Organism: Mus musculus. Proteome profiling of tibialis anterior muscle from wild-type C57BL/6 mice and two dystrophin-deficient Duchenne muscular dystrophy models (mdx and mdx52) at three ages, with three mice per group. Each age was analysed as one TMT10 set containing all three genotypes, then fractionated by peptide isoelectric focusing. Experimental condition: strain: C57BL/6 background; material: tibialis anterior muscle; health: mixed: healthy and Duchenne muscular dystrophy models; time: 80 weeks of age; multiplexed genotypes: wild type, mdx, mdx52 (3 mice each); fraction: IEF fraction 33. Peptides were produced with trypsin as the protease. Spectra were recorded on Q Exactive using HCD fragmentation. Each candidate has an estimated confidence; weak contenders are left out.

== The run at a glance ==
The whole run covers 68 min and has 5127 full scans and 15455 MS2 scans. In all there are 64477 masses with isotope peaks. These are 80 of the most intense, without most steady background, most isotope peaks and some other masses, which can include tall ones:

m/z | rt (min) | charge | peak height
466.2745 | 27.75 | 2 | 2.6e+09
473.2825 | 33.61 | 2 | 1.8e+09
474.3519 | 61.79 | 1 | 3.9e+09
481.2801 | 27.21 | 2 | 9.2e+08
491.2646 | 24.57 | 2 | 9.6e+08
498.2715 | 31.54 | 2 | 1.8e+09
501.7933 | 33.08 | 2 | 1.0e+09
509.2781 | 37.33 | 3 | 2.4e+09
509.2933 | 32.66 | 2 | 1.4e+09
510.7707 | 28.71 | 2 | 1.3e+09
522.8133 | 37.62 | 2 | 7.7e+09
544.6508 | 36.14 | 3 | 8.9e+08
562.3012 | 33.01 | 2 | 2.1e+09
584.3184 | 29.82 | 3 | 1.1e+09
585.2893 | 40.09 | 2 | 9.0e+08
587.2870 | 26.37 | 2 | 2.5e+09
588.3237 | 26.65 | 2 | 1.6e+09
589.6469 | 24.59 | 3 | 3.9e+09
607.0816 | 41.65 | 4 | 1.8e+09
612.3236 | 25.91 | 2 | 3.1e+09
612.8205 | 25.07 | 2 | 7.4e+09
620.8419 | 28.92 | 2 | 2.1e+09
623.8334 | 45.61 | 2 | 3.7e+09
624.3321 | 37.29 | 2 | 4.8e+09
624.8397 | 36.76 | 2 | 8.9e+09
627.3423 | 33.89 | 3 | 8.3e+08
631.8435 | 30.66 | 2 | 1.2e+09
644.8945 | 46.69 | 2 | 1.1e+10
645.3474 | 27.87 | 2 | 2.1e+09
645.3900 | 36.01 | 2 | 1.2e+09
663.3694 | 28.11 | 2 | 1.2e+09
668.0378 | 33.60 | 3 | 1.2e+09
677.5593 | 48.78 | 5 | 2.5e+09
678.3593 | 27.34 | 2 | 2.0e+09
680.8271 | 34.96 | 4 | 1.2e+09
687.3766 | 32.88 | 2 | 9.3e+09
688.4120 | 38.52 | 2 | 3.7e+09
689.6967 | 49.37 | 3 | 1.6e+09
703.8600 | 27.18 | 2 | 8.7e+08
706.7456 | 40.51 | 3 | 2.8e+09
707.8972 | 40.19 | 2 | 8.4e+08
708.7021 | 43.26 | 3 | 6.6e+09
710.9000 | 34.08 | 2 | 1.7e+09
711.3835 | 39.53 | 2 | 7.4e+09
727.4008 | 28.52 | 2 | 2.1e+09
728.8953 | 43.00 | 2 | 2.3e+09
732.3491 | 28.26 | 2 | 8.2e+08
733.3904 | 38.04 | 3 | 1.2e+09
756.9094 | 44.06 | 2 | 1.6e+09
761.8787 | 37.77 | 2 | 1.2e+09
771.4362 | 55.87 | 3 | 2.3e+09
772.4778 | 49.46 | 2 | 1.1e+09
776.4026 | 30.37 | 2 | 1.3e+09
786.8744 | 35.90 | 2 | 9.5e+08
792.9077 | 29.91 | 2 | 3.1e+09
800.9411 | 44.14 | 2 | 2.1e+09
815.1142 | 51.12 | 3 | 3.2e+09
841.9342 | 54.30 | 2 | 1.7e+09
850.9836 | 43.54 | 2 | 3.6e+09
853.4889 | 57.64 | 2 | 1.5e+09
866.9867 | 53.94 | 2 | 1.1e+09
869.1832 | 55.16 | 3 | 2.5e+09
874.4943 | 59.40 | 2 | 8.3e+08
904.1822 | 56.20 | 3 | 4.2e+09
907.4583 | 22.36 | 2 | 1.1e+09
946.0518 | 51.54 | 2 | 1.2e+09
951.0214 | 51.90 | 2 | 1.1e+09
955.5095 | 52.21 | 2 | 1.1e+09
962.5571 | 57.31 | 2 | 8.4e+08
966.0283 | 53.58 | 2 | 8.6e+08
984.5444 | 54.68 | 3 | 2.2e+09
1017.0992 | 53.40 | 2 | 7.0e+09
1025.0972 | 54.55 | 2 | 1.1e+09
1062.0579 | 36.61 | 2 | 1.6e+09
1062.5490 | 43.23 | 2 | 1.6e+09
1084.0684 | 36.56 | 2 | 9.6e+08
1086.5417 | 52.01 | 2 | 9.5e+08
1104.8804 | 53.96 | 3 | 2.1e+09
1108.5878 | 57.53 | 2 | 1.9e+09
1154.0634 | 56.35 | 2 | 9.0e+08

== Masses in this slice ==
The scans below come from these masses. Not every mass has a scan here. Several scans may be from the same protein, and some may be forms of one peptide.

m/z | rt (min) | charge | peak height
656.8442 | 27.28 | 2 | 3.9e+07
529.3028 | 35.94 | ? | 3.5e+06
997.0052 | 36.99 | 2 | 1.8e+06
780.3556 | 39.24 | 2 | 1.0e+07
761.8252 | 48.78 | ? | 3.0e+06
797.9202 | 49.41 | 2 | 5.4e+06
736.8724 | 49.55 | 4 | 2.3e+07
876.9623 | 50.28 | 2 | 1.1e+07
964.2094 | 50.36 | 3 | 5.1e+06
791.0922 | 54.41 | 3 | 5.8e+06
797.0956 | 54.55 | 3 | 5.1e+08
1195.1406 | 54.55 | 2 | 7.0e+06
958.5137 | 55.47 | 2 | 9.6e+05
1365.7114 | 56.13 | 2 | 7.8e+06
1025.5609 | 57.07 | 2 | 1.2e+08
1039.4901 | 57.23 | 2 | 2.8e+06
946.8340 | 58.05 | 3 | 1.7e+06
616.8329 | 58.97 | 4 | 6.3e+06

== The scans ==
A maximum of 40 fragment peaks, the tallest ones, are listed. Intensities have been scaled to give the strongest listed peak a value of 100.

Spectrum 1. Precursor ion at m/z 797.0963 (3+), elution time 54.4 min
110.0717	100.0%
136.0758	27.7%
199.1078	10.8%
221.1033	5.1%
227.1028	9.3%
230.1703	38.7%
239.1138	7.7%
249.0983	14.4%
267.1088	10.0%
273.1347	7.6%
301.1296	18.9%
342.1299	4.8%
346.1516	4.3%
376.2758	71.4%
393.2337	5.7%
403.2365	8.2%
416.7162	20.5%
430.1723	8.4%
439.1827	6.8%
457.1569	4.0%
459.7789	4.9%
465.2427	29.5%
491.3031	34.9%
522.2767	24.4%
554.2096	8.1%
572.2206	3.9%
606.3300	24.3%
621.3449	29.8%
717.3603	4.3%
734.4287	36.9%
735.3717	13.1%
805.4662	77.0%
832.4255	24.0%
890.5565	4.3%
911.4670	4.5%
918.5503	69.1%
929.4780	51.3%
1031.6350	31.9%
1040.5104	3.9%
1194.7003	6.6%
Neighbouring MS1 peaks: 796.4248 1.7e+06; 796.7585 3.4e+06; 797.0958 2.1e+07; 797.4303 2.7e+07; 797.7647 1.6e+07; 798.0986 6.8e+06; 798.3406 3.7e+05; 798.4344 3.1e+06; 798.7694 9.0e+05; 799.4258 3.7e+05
Best candidate: [TMT6plex]-YEVLALLYHEPPEDDK[TMT6plex]
Conf.: confident
From: Calsequestrin-1 (Casq1, O09165)
Annotation: [(110.0717, "H immonium"), (805.4662, "b5"), (376.2758, "y1"), (918.5503, "b6"), (929.4780, "y6"), (230.1703, "tag ion"), (734.4287, "b4"), (491.3031, "y2"), (1031.6350, "b7"), (621.3449, "b3"), (465.2427, "y6++"), (136.0758, "Y immonium"), (522.2767, "b2"), (606.3300, "y3"), (832.4255, "y5"), (416.7162, "y5++"), (301.1296, "int(YH)"), (249.0983, "int(HE-H2O)"), (735.3717, "y4"), (199.1078, "int(EP-CO)"), (267.1088, "int(HE)"), (227.1028, "int(EP)"), (430.1723, "int(YHE)"), (554.2096, "int(PPEDD)"), (239.1138, "int(HE-CO)"), (273.1347, "int(YH-CO)"), (439.1827, "int(PPED)"), (1194.7003, "b8"), (393.2337, "b1"), (342.1299, "int(PED)"), (911.4670, "y6-H2O"), (717.3603, "y4-H2O"), (890.5565, "a6"), (457.1569, "int(PEDD)"), (1040.5104, "y7-H2O")]

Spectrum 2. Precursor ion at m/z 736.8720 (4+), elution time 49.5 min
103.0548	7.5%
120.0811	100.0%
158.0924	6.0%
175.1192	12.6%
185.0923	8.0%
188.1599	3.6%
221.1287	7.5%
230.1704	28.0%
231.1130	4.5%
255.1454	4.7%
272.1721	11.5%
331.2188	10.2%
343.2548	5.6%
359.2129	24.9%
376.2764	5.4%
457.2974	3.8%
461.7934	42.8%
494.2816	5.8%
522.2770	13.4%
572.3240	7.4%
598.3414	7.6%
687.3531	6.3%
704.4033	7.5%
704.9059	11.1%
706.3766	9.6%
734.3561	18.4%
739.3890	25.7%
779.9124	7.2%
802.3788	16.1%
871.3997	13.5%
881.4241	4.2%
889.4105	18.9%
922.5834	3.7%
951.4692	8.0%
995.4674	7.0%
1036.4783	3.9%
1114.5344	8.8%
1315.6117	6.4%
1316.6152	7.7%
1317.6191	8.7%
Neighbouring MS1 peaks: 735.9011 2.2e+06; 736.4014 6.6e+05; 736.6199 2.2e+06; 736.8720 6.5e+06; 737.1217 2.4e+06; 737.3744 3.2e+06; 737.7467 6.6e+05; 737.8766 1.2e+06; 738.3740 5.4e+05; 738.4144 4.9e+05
Best candidate: [TMT6plex]-INDDDSFTTFFSETGN[Deamidated]GK[TMT6plex]HVPR isolated at M+1
Conf.: fairly confident
From: Tubulin alpha-8 chain (Tuba8, Q9JJZ2)
Annotation: [(120.0811, "F immonium"), (461.7934, "y6++"), (230.1704, "tag ion"), (889.4105, "b6"), (802.3788, "b5"), (871.3997, "b6-H2O"), (175.1192, "y1"), (272.1721, "y2"), (706.3766, "y11++"), (598.3414, "y9++"), (572.3240, "b3"), (779.9124, "y12++"), (687.3531, "b4"), (158.0924, "y1-NH3"), (343.2548, "b1"), (255.1454, "y2-NH3"), (1036.4783, "b7"), (457.2974, "b2"), (922.5834, "y6")]

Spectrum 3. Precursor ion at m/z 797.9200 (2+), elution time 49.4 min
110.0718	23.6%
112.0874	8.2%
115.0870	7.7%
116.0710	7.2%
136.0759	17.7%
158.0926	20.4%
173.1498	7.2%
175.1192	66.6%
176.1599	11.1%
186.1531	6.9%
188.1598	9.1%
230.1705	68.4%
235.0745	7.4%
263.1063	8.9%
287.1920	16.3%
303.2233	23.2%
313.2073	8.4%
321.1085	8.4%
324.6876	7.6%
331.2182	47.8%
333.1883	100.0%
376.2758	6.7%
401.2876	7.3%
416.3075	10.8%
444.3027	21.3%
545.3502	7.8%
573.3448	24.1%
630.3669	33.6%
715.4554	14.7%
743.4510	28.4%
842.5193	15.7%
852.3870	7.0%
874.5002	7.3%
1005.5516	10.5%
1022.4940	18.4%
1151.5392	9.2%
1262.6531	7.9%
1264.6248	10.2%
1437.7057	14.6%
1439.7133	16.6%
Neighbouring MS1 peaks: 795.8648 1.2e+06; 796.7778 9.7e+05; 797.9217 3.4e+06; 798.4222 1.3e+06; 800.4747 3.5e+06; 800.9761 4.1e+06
Best candidate: [TMT6plex]-TIEGIVM[Dioxidation]AADSAR
Conf.: fairly confident
From: Isoform 2 of Sarcalumenin (Srl, Q7TQ48-1) (or a close relative)
Annotation: [(333.1883, "y3"), (230.1705, "tag ion"), (175.1192, "y1"), (331.2182, "b1"), (630.3669, "b4"), (743.4510, "b5"), (573.3448, "b3"), (303.2233, "a1"), (444.3027, "b2"), (158.0926, "y1-NH3"), (1022.4940, "y10"), (842.5193, "b6"), (715.4554, "a5"), (416.3075, "a2"), (1005.5516, "b7"), (1264.6248, "y12"), (1151.5392, "y11"), (263.1063, "int(VM[Dioxidation])"), (112.0874, "R-NH3 immonium"), (1262.6531, "b10"), (545.3502, "a3"), (235.0745, "int(M[Dioxidation]A)"), (852.3870, "y8")]

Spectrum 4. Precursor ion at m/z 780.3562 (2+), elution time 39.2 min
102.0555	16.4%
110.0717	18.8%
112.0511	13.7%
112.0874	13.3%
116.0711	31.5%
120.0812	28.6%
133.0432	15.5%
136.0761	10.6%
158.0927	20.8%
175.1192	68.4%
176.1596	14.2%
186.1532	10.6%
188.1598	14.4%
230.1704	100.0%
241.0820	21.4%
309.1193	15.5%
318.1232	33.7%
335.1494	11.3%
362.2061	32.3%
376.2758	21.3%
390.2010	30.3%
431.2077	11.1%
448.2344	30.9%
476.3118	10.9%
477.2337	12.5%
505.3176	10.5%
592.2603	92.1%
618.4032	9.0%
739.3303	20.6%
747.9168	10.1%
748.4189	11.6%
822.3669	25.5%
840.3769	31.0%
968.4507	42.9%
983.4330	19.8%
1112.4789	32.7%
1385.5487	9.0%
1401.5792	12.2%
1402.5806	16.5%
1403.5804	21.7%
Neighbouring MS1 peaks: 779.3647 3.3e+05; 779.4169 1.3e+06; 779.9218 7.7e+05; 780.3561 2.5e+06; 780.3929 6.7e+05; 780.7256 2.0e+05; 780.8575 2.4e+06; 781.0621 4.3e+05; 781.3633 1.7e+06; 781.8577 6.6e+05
Best candidate: [TMT6plex]-C[Carbamidomethyl]SDFTE[Methyl]EIC[Carbamidomethyl]R
Conf.: leaning
Runners-up: [TMT6plex]-C[Carbamidomethyl]SDFTEE[Methyl]IC[Carbamidomethyl]R (doubtful)
The peaks do not settle the modification site.
From: Isocitrate dehydrogenase [NAD] subunit alpha, mitochondrial (Idh3a, Q9D6R2)
Annotation (best match): [(230.1704, "tag ion"), (592.2603, "b3"), (175.1192, "y1"), (968.4507, "y7"), (318.1232, "y2-NH3"), (1112.4789, "b7"), (362.2061, "a1"), (840.3769, "b5"), (448.2344, "y3"), (390.2010, "b1"), (120.0812, "F immonium"), (822.3669, "b5-H2O"), (158.0927, "y1-NH3"), (739.3303, "b4"), (983.4330, "b6"), (102.0555, "E immonium"), (133.0432, "C(cam) immonium"), (112.0874, "R-NH3 immonium"), (477.2337, "b2"), (335.1494, "y2"), (431.2077, "y3-NH3")]

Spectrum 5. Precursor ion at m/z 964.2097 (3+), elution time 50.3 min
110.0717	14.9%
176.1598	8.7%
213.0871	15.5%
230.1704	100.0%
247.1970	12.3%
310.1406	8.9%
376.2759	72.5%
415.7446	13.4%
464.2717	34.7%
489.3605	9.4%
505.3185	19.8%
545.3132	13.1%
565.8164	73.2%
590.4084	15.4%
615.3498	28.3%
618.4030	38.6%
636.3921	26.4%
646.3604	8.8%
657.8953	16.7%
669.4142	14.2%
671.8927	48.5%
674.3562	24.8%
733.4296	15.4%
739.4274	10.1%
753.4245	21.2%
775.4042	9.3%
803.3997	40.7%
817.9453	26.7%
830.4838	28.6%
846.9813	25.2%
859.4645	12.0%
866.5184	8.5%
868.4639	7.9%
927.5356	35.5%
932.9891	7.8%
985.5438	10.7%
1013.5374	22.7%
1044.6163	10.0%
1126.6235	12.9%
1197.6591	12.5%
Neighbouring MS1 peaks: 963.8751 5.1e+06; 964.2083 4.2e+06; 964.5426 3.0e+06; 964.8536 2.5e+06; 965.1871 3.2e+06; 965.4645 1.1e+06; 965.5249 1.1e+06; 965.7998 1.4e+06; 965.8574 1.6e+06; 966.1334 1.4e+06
Best candidate: [TMT6plex]-SK[Succinyl]EEPLLAPEENK[TMT6plex]FETLK[TMT6plex] isolated at M+1
Conf.: fairly confident
From: Protein phosphatase 1 regulatory subunit 3A (Ppp1r3a, Q99MR9)
Annotation: [(230.1704, "tag ion"), (376.2759, "y1"), (803.3997, "b4"), (846.9813, "y10++"), (674.3562, "b3"), (1013.5374, "b6"), (590.4084, "y3"), (669.4142, "y7++"), (545.3132, "b2"), (1126.6235, "b7"), (1197.6591, "b8"), (985.5438, "a6"), (739.4274, "y15+++"), (489.3605, "y2"), (775.4042, "a4"), (646.3604, "a3"), (866.5184, "y5")]

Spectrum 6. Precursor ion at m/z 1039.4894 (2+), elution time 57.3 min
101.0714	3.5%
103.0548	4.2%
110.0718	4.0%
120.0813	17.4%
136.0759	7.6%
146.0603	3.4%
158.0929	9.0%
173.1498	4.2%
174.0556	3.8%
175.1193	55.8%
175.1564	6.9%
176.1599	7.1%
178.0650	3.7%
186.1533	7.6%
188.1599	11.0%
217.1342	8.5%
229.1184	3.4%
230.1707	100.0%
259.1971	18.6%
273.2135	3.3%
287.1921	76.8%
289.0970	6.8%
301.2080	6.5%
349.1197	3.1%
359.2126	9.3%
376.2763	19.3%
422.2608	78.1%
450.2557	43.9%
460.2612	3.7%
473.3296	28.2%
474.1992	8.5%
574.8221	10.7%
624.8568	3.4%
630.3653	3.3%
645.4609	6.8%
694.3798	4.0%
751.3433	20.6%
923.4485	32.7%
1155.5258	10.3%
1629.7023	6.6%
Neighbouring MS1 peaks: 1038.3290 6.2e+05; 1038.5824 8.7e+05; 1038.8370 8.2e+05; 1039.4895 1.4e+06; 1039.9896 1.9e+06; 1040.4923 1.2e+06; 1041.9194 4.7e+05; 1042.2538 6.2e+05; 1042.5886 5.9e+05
Best candidate: [TMT6plex]-GYPFNDVC[Carbamidomethyl]QW[Dioxidation]FIDR
Conf.: doubtful
From: Isoform 2 of Sarcalumenin (Srl, Q7TQ48-1) (or a close relative), if the peptide is right
Annotation: [(230.1707, "tag ion"), (422.2608, "a2"), (287.1921, "b1"), (175.1193, "y1"), (450.2557, "b2"), (923.4485, "b6"), (751.3433, "y5-NH3"), (259.1971, "a1"), (120.0813, "F immonium"), (1155.5258, "y8"), (158.0929, "y1-NH3"), (474.1992, "int(PFND)"), (136.0759, "Y immonium"), (289.0970, "int(C[Carbamidomethyl]Q)"), (694.3798, "b4"), (101.0714, "Q immonium"), (229.1184, "int(ID)")]

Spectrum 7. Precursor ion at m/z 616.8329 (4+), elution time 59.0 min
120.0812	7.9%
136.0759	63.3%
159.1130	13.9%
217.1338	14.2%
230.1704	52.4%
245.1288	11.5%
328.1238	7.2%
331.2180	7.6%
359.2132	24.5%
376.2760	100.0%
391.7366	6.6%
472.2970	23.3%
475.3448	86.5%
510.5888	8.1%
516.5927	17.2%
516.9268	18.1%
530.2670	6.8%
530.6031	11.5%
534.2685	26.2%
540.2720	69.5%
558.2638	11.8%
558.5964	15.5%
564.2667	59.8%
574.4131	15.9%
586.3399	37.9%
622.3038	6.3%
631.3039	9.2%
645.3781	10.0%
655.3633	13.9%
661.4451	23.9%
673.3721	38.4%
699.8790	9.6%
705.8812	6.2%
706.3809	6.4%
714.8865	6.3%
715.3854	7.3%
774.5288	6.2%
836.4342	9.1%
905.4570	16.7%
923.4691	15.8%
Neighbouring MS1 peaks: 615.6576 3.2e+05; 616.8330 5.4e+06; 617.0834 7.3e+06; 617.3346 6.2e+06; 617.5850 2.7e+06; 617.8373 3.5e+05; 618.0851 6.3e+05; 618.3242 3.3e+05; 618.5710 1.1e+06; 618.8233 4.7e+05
Best candidate: [TMT6plex]-ELNSYSIPFLGSDISVVK[TMT6plex] with a calcium ion in place of two protons (+37.947 Da) (unlocalised)
Conf.: fairly confident
From: Saccharopine dehydrogenase-like oxidoreductase (Sccpdh, Q8R127)
Annotation: [(376.2760, "y1"), (475.3448, "y2"), (136.0759, "Y immonium"), (230.1704, "tag ion"), (673.3721, "b4"), (586.3399, "b3"), (359.2132, "b1"), (661.4451, "y4"), (472.2970, "b2"), (905.4570, "b6-H2O"), (574.4131, "y3"), (923.4691, "b6"), (217.1338, "int(PF-CO)"), (655.3633, "b4-H2O"), (245.1288, "int(PF)"), (645.3781, "a4"), (836.4342, "b5"), (120.0812, "F immonium"), (331.2180, "a1"), (715.3854, "y11++ 13C"), (706.3809, "y11-H2O++ 13C"), (714.8865, "y11++"), (705.8812, "y11-H2O++"), (774.5288, "y5")]

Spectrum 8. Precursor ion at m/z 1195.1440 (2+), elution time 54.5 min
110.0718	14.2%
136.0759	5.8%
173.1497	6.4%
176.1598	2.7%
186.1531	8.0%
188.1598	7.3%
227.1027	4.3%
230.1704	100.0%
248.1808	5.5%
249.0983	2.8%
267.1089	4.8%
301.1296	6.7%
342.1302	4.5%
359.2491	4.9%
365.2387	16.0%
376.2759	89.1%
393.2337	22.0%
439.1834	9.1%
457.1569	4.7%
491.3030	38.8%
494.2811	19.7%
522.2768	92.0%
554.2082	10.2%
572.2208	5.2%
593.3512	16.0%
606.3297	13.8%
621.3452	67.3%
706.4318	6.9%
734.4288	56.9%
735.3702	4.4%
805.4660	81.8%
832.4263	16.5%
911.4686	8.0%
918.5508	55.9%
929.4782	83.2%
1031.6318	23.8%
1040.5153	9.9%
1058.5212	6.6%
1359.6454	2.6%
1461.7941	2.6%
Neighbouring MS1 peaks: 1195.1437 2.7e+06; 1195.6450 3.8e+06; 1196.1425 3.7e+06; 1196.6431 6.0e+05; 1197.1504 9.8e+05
Same neutral mass as scan 1, in a different charge state and at about the same time. Recurring here: scan 1's b6, b7, y1, y2, y3, y4, y5 and y6.
Best candidate: [TMT6plex]-YEVLALLYHEPPEDDK[TMT6plex]
Conf.: confident
From: Calsequestrin-1 (Casq1, O09165)
Annotation: [(230.1704, "tag ion"), (522.2768, "b2"), (376.2759, "y1"), (929.4782, "y6"), (805.4660, "b5"), (621.3452, "b3"), (734.4288, "b4"), (918.5508, "b6"), (491.3030, "y2"), (1031.6318, "b7"), (393.2337, "b1"), (494.2811, "a2"), (832.4263, "y5"), (593.3512, "a3"), (365.2387, "a1"), (110.0718, "H immonium"), (606.3297, "y3"), (554.2082, "int(PPEDD)"), (1040.5153, "y7-H2O"), (439.1834, "int(PPED)"), (911.4686, "y6-H2O"), (706.4318, "a4"), (301.1296, "int(YH)"), (1058.5212, "y7"), (136.0759, "Y immonium"), (359.2491, "y1-NH3"), (267.1089, "int(HE)"), (457.1569, "int(PEDD)"), (342.1302, "int(PED)"), (735.3702, "y4"), (227.1027, "int(EP)"), (249.0983, "int(HE-H2O)")]

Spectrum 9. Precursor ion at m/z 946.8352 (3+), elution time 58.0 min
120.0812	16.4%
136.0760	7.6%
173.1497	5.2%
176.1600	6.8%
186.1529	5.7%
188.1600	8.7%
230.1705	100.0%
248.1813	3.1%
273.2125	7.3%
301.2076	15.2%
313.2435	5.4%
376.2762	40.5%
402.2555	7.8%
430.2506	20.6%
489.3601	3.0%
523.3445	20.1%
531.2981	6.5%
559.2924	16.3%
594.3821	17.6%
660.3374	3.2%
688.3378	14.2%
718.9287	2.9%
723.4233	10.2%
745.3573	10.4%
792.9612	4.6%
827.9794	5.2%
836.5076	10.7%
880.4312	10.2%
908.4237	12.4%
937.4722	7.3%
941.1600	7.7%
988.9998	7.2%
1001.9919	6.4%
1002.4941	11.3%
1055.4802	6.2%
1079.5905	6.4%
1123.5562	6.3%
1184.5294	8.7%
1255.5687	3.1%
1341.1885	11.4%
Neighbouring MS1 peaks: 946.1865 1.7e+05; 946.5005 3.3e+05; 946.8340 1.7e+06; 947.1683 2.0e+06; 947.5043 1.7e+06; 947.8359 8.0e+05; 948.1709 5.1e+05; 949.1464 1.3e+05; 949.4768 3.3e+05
Best candidate: [TMT6plex]-AEEEGYFEAFK[TMT6plex]NELEAFK[TMT6plex]
Conf.: confident
From: Hsp90 co-chaperone Cdc37-like 1 (Cdc37l1, Q9CZP7)
Annotation: [(230.1705, "tag ion"), (376.2762, "y1"), (430.2506, "b2"), (523.3445, "y2"), (594.3821, "y3"), (120.0812, "F immonium"), (559.2924, "b3"), (301.2076, "b1"), (688.3378, "b4"), (908.4237, "b6"), (1002.4941, "b13++ 13C"), (836.5076, "y5"), (745.3573, "b5"), (723.4233, "y4"), (1184.5294, "b8"), (402.2555, "a2"), (941.1600, "precursor-NH3+++"), (136.0760, "Y immonium"), (273.2125, "a1"), (937.4722, "b12++"), (531.2981, "a3"), (1001.9919, "b13++"), (1079.5905, "y7"), (1055.4802, "b7"), (827.9794, "y10++"), (660.3374, "a4"), (1255.5687, "b9"), (718.9287, "y8++")]

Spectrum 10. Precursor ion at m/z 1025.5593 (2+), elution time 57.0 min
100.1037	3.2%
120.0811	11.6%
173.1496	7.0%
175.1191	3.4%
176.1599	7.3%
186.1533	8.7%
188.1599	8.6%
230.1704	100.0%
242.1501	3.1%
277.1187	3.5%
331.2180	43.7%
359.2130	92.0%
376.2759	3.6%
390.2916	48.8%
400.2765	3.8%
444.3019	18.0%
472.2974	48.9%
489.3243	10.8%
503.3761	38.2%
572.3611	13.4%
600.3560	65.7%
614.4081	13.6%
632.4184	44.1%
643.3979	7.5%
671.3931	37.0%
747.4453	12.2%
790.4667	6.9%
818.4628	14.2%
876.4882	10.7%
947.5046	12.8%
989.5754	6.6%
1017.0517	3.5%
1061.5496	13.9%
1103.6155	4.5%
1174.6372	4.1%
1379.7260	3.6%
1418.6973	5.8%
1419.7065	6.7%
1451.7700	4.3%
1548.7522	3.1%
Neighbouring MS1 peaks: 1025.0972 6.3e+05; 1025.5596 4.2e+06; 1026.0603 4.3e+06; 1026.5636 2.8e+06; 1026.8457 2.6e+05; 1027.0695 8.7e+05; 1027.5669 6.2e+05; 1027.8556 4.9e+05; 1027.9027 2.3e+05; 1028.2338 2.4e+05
Best candidate: no peptide assigned

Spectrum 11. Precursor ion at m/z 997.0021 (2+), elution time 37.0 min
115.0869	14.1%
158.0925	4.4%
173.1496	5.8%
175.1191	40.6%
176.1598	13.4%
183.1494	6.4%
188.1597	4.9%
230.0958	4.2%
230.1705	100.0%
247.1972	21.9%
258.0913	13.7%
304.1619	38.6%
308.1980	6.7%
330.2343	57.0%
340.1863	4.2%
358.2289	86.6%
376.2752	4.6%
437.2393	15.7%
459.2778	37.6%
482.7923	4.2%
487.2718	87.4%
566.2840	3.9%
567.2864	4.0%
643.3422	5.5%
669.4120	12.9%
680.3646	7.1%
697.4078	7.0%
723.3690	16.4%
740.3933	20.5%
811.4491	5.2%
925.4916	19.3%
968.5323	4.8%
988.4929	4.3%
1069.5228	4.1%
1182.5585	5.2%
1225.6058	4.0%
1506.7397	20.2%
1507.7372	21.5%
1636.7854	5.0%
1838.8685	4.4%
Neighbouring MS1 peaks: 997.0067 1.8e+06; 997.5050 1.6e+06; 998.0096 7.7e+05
Best candidate: [TMT6plex]-QEPLNGGAPC[Carbamidomethyl]PPLEER
Conf.: confident
From: Somatomedin-B and thrombospondin type-1 domain-containing protein (Sbspon, Q3UPR9)
Annotation: [(230.1705, "tag ion"), (487.2718, "b2"), (358.2289, "b1"), (330.2343, "a1"), (175.1191, "y1"), (304.1619, "y2"), (459.2778, "a2"), (1507.7372, "y14 13C"), (740.3933, "y6"), (1506.7397, "y14"), (925.4916, "b7"), (723.3690, "y6-NH3"), (437.2393, "int(PPLE)"), (258.0913, "int(PC[Carbamidomethyl])"), (669.4120, "a4"), (697.4078, "b4"), (308.1980, "int(PPL)"), (643.3422, "y5"), (1182.5585, "y11"), (811.4491, "b5"), (158.0925, "y1-NH3"), (988.4929, "precursor-NH3++"), (230.0958, "int(PC[Carbamidomethyl]-CO)"), (340.1863, "int(EPL)"), (566.2840, "int(PPLEE)")]

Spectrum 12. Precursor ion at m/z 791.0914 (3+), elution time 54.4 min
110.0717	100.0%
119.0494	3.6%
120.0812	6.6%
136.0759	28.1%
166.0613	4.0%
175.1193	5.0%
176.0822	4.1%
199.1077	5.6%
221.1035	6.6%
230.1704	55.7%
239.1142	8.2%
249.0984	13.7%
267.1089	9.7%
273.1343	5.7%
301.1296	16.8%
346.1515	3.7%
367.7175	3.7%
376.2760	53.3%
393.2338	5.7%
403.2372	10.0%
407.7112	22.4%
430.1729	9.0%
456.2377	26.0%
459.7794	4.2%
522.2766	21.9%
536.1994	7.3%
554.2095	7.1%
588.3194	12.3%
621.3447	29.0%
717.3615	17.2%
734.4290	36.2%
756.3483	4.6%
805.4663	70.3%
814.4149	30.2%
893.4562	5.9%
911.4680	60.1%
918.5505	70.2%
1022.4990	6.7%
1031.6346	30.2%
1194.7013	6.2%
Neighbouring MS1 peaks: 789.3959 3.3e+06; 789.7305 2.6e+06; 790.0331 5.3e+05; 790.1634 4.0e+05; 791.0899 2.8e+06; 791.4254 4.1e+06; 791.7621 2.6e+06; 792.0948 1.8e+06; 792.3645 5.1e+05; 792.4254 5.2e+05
Best candidate: [TMT6plex]-YEVLALLYHEPPED[Dehydrated]DK[TMT6plex]
Conf.: tentative
Runners-up: [TMT6plex]-YEVLALLYHEPPEDD[Dehydrated]K[TMT6plex] (tentative)
The peaks do not settle the modification site.
From: Calsequestrin-1 (Casq1, O09165)
Annotation (best match): [(110.0717, "H immonium"), (805.4663, "b5"), (918.5505, "b6"), (911.4680, "y6"), (230.1704, "tag ion"), (376.2760, "y1"), (734.4290, "b4"), (814.4149, "y5"), (1031.6346, "b7"), (621.3447, "b3"), (136.0759, "Y immonium"), (456.2377, "y6++"), (407.7112, "y5++"), (522.2766, "b2"), (717.3615, "y4"), (301.1296, "int(YH)"), (249.0984, "int(HE-H2O)"), (588.3194, "y3"), (267.1089, "int(HE)"), (430.1729, "int(YHE)"), (239.1142, "int(HE-CO)"), (536.1994, "int(PPED[Dehydrated]D)"), (1022.4990, "y7-H2O"), (1194.7013, "b8"), (893.4562, "y6-H2O"), (393.2338, "b1"), (273.1343, "int(YH-CO)")]

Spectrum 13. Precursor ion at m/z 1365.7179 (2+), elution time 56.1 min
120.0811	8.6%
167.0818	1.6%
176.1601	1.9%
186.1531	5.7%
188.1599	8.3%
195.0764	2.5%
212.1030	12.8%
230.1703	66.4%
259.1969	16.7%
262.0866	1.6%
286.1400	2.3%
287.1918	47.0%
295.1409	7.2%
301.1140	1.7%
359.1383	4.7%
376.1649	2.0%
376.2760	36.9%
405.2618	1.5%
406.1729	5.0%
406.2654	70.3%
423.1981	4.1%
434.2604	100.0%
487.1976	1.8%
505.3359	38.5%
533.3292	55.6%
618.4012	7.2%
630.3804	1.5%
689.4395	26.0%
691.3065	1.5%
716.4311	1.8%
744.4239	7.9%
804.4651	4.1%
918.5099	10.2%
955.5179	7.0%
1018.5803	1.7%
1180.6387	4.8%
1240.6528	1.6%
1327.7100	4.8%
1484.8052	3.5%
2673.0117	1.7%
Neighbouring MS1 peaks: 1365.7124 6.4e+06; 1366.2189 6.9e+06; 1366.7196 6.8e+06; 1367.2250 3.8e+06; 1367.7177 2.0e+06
Best candidate: [TMT6plex]-GFVPNM[Oxidation]QVEGVFYVNDALEK[TMT6plex]
Conf.: confident
From: RNA-splicing ligase RtcB homolog (Rtcb, Q99LF4)
Annotation: [(434.2604, "b2"), (406.2654, "a2"), (230.1703, "tag ion"), (533.3292, "b3"), (287.1918, "b1"), (505.3359, "a3"), (376.2760, "y1"), (689.4395, "y4"), (259.1969, "a1"), (212.1030, "int(PN)"), (918.5099, "y6"), (120.0811, "F immonium"), (744.4239, "b5"), (618.4012, "y3"), (955.5179, "b7-CH4SO"), (1180.6387, "y8"), (1327.7100, "y9"), (359.1383, "int(PNM[Oxidation])"), (804.4651, "y5"), (286.1400, "int(VEG)"), (487.1976, "int(PNM[Oxidation]Q)"), (716.4311, "a5"), (301.1140, "int(NDA)"), (1240.6528, "b10-CH4SO"), (262.0866, "int(NM[Oxidation])"), (630.3804, "b4")]

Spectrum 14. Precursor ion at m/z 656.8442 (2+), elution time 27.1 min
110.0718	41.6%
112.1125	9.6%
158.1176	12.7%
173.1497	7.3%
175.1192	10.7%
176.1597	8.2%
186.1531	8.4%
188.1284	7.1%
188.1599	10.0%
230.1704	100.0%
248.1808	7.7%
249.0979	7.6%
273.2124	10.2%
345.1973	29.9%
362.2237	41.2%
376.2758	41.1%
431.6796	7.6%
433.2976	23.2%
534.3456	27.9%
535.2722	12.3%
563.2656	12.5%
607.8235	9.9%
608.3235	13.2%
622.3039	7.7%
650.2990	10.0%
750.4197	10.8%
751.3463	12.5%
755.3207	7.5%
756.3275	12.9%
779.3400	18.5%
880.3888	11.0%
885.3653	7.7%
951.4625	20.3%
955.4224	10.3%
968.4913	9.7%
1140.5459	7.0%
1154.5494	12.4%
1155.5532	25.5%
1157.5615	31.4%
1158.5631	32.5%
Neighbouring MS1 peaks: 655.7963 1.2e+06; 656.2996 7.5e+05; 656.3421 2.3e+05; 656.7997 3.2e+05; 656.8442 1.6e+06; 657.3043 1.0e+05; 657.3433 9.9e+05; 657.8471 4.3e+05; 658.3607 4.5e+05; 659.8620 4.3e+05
Best candidate: [TMT6plex]-DW[Dioxidation]SETGK[TMT6plex]
Conf.: fairly confident
From: Carnosine N-methyltransferase (Carnmt1, Q80UY1)
Annotation: [(230.1704, "tag ion"), (376.2758, "y1"), (345.1973, "b1"), (534.3456, "y3"), (433.2976, "y2"), (951.4625, "y6-NH3"), (779.3400, "b4"), (563.2656, "b2"), (751.3463, "a4"), (535.2722, "a2"), (880.3888, "b5"), (750.4197, "y5"), (650.2990, "b3"), (968.4913, "y6"), (622.3039, "a3")]

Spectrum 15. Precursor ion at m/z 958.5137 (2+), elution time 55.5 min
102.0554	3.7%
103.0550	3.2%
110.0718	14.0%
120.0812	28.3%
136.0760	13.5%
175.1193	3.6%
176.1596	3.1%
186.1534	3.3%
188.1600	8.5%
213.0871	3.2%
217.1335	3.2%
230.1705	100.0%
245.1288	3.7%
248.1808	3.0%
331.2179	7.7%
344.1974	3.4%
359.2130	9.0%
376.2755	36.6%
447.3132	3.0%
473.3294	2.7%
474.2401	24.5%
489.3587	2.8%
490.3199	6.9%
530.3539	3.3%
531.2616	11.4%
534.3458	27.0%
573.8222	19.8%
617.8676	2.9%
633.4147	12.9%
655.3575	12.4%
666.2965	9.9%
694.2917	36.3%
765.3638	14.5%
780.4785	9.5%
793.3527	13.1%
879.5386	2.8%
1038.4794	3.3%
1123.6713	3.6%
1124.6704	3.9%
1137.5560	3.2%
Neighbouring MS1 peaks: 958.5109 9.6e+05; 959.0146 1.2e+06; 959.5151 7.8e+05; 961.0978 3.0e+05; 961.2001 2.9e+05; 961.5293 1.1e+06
Best candidate: [TMT6plex]-EDGM[Dioxidation]VPFVFVGTK[TMT6plex]
Conf.: fairly confident
From: RNA-binding protein FXR1 (Fxr1, Q61584)
Annotation: [(230.1705, "tag ion"), (376.2755, "y1"), (694.2917, "b4"), (120.0812, "F immonium"), (534.3458, "y3"), (474.2401, "b2"), (765.3638, "a5"), (793.3527, "b5"), (633.4147, "y4"), (531.2616, "b3"), (666.2965, "a4"), (780.4785, "y5"), (359.2130, "b1"), (331.2179, "a1"), (1124.6704, "y8 13C"), (102.0554, "E immonium"), (245.1288, "int(PF)"), (1123.6713, "y8"), (344.1974, "int(VPF)"), (217.1335, "int(PF-CO)")]

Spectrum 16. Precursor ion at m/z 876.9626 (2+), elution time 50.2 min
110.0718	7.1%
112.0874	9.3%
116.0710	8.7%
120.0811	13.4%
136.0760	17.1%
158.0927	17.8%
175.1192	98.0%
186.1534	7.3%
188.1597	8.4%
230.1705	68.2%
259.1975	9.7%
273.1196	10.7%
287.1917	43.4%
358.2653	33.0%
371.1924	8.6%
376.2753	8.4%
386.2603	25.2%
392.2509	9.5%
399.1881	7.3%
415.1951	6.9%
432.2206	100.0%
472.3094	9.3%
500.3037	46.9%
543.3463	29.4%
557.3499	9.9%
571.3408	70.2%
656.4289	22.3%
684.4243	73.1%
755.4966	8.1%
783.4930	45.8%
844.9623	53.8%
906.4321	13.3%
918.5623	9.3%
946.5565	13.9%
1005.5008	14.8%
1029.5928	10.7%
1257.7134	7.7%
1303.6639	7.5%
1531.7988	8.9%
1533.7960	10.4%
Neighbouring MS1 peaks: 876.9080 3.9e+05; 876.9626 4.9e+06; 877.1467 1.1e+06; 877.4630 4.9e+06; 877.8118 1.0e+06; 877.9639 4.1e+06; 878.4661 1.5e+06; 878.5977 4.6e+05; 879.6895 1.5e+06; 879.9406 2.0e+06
Best candidate: [TMT6plex]-GVNAIVYM[Oxidation]IDAADR
Conf.: confident
From: ADP-ribosylation factor-like protein 8B (Arl8b, Q9CQW2)
Annotation: [(432.2206, "y4"), (175.1192, "y1"), (684.4243, "b5"), (571.3408, "b4"), (230.1705, "tag ion"), (844.9623, "precursor-CH4SO++"), (500.3037, "b3"), (783.4930, "b6"), (287.1917, "b1"), (358.2653, "a2"), (543.3463, "a4"), (386.2603, "b2"), (656.4289, "a5"), (158.0927, "y1-NH3"), (136.0760, "Y immonium"), (1005.5008, "y9-CH4SO"), (946.5565, "b7"), (906.4321, "y8-CH4SO"), (273.1196, "y2-NH3"), (1029.5928, "b8-CH4SO"), (259.1975, "a1"), (472.3094, "a3"), (112.0874, "R-NH3 immonium"), (918.5623, "a7"), (371.1924, "int(IDAA)"), (755.4966, "a6"), (1303.6639, "y12-CH4SO"), (415.1951, "y4-NH3")]

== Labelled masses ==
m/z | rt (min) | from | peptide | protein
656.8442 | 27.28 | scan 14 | [TMT6plex]-DW[Dioxidation]SETGK[TMT6plex] | Carnmt1
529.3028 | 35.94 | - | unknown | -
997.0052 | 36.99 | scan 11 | [TMT6plex]-QEPLNGGAPC[Carbamidomethyl]PPLEER | Sbspon
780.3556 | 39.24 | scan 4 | [TMT6plex]-C[Carbamidomethyl]SDFTE[Methyl]EIC[Carbamidomethyl]R (site uncertain) | Idh3a
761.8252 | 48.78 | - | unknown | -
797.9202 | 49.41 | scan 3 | [TMT6plex]-TIEGIVM[Dioxidation]AADSAR | Srl (or a close relative)
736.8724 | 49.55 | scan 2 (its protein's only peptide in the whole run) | [TMT6plex]-INDDDSFTTFFSETGN[Deamidated]GK[TMT6plex]HVPR isolated at M+1 | Tuba8 (rests on one peptide)
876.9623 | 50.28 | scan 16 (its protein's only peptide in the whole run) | [TMT6plex]-GVNAIVYM[Oxidation]IDAADR | Arl8b (rests on one peptide)
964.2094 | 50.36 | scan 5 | [TMT6plex]-SK[Succinyl]EEPLLAPEENK[TMT6plex]FETLK[TMT6plex] isolated at M+1 | Ppp1r3a
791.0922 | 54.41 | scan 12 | [TMT6plex]-YEVLALLYHEPPED[Dehydrated]DK[TMT6plex] (site uncertain) | Casq1
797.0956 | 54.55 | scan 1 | [TMT6plex]-YEVLALLYHEPPEDDK[TMT6plex] | Casq1
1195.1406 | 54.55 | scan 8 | [TMT6plex]-YEVLALLYHEPPEDDK[TMT6plex] | Casq1
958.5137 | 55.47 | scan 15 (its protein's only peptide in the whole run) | [TMT6plex]-EDGM[Dioxidation]VPFVFVGTK[TMT6plex] | Fxr1 (rests on one peptide)
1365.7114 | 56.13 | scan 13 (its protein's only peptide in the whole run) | [TMT6plex]-GFVPNM[Oxidation]QVEGVFYVNDALEK[TMT6plex] | Rtcb (rests on one peptide)
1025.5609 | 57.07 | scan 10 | unknown | -
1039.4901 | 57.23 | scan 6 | [TMT6plex]-GYPFNDVC[Carbamidomethyl]QW[Dioxidation]FIDR (only a guess) | Srl (or a close relative), if the peptide is right
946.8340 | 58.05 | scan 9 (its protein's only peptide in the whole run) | [TMT6plex]-AEEEGYFEAFK[TMT6plex]NELEAFK[TMT6plex] | Cdc37l1 (rests on one peptide)
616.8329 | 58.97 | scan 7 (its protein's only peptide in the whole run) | [TMT6plex]-ELNSYSIPFLGSDISVVK[TMT6plex] + a calcium ion in place of two protons (+37.947 Da) (site open) | Sccpdh (rests on one peptide)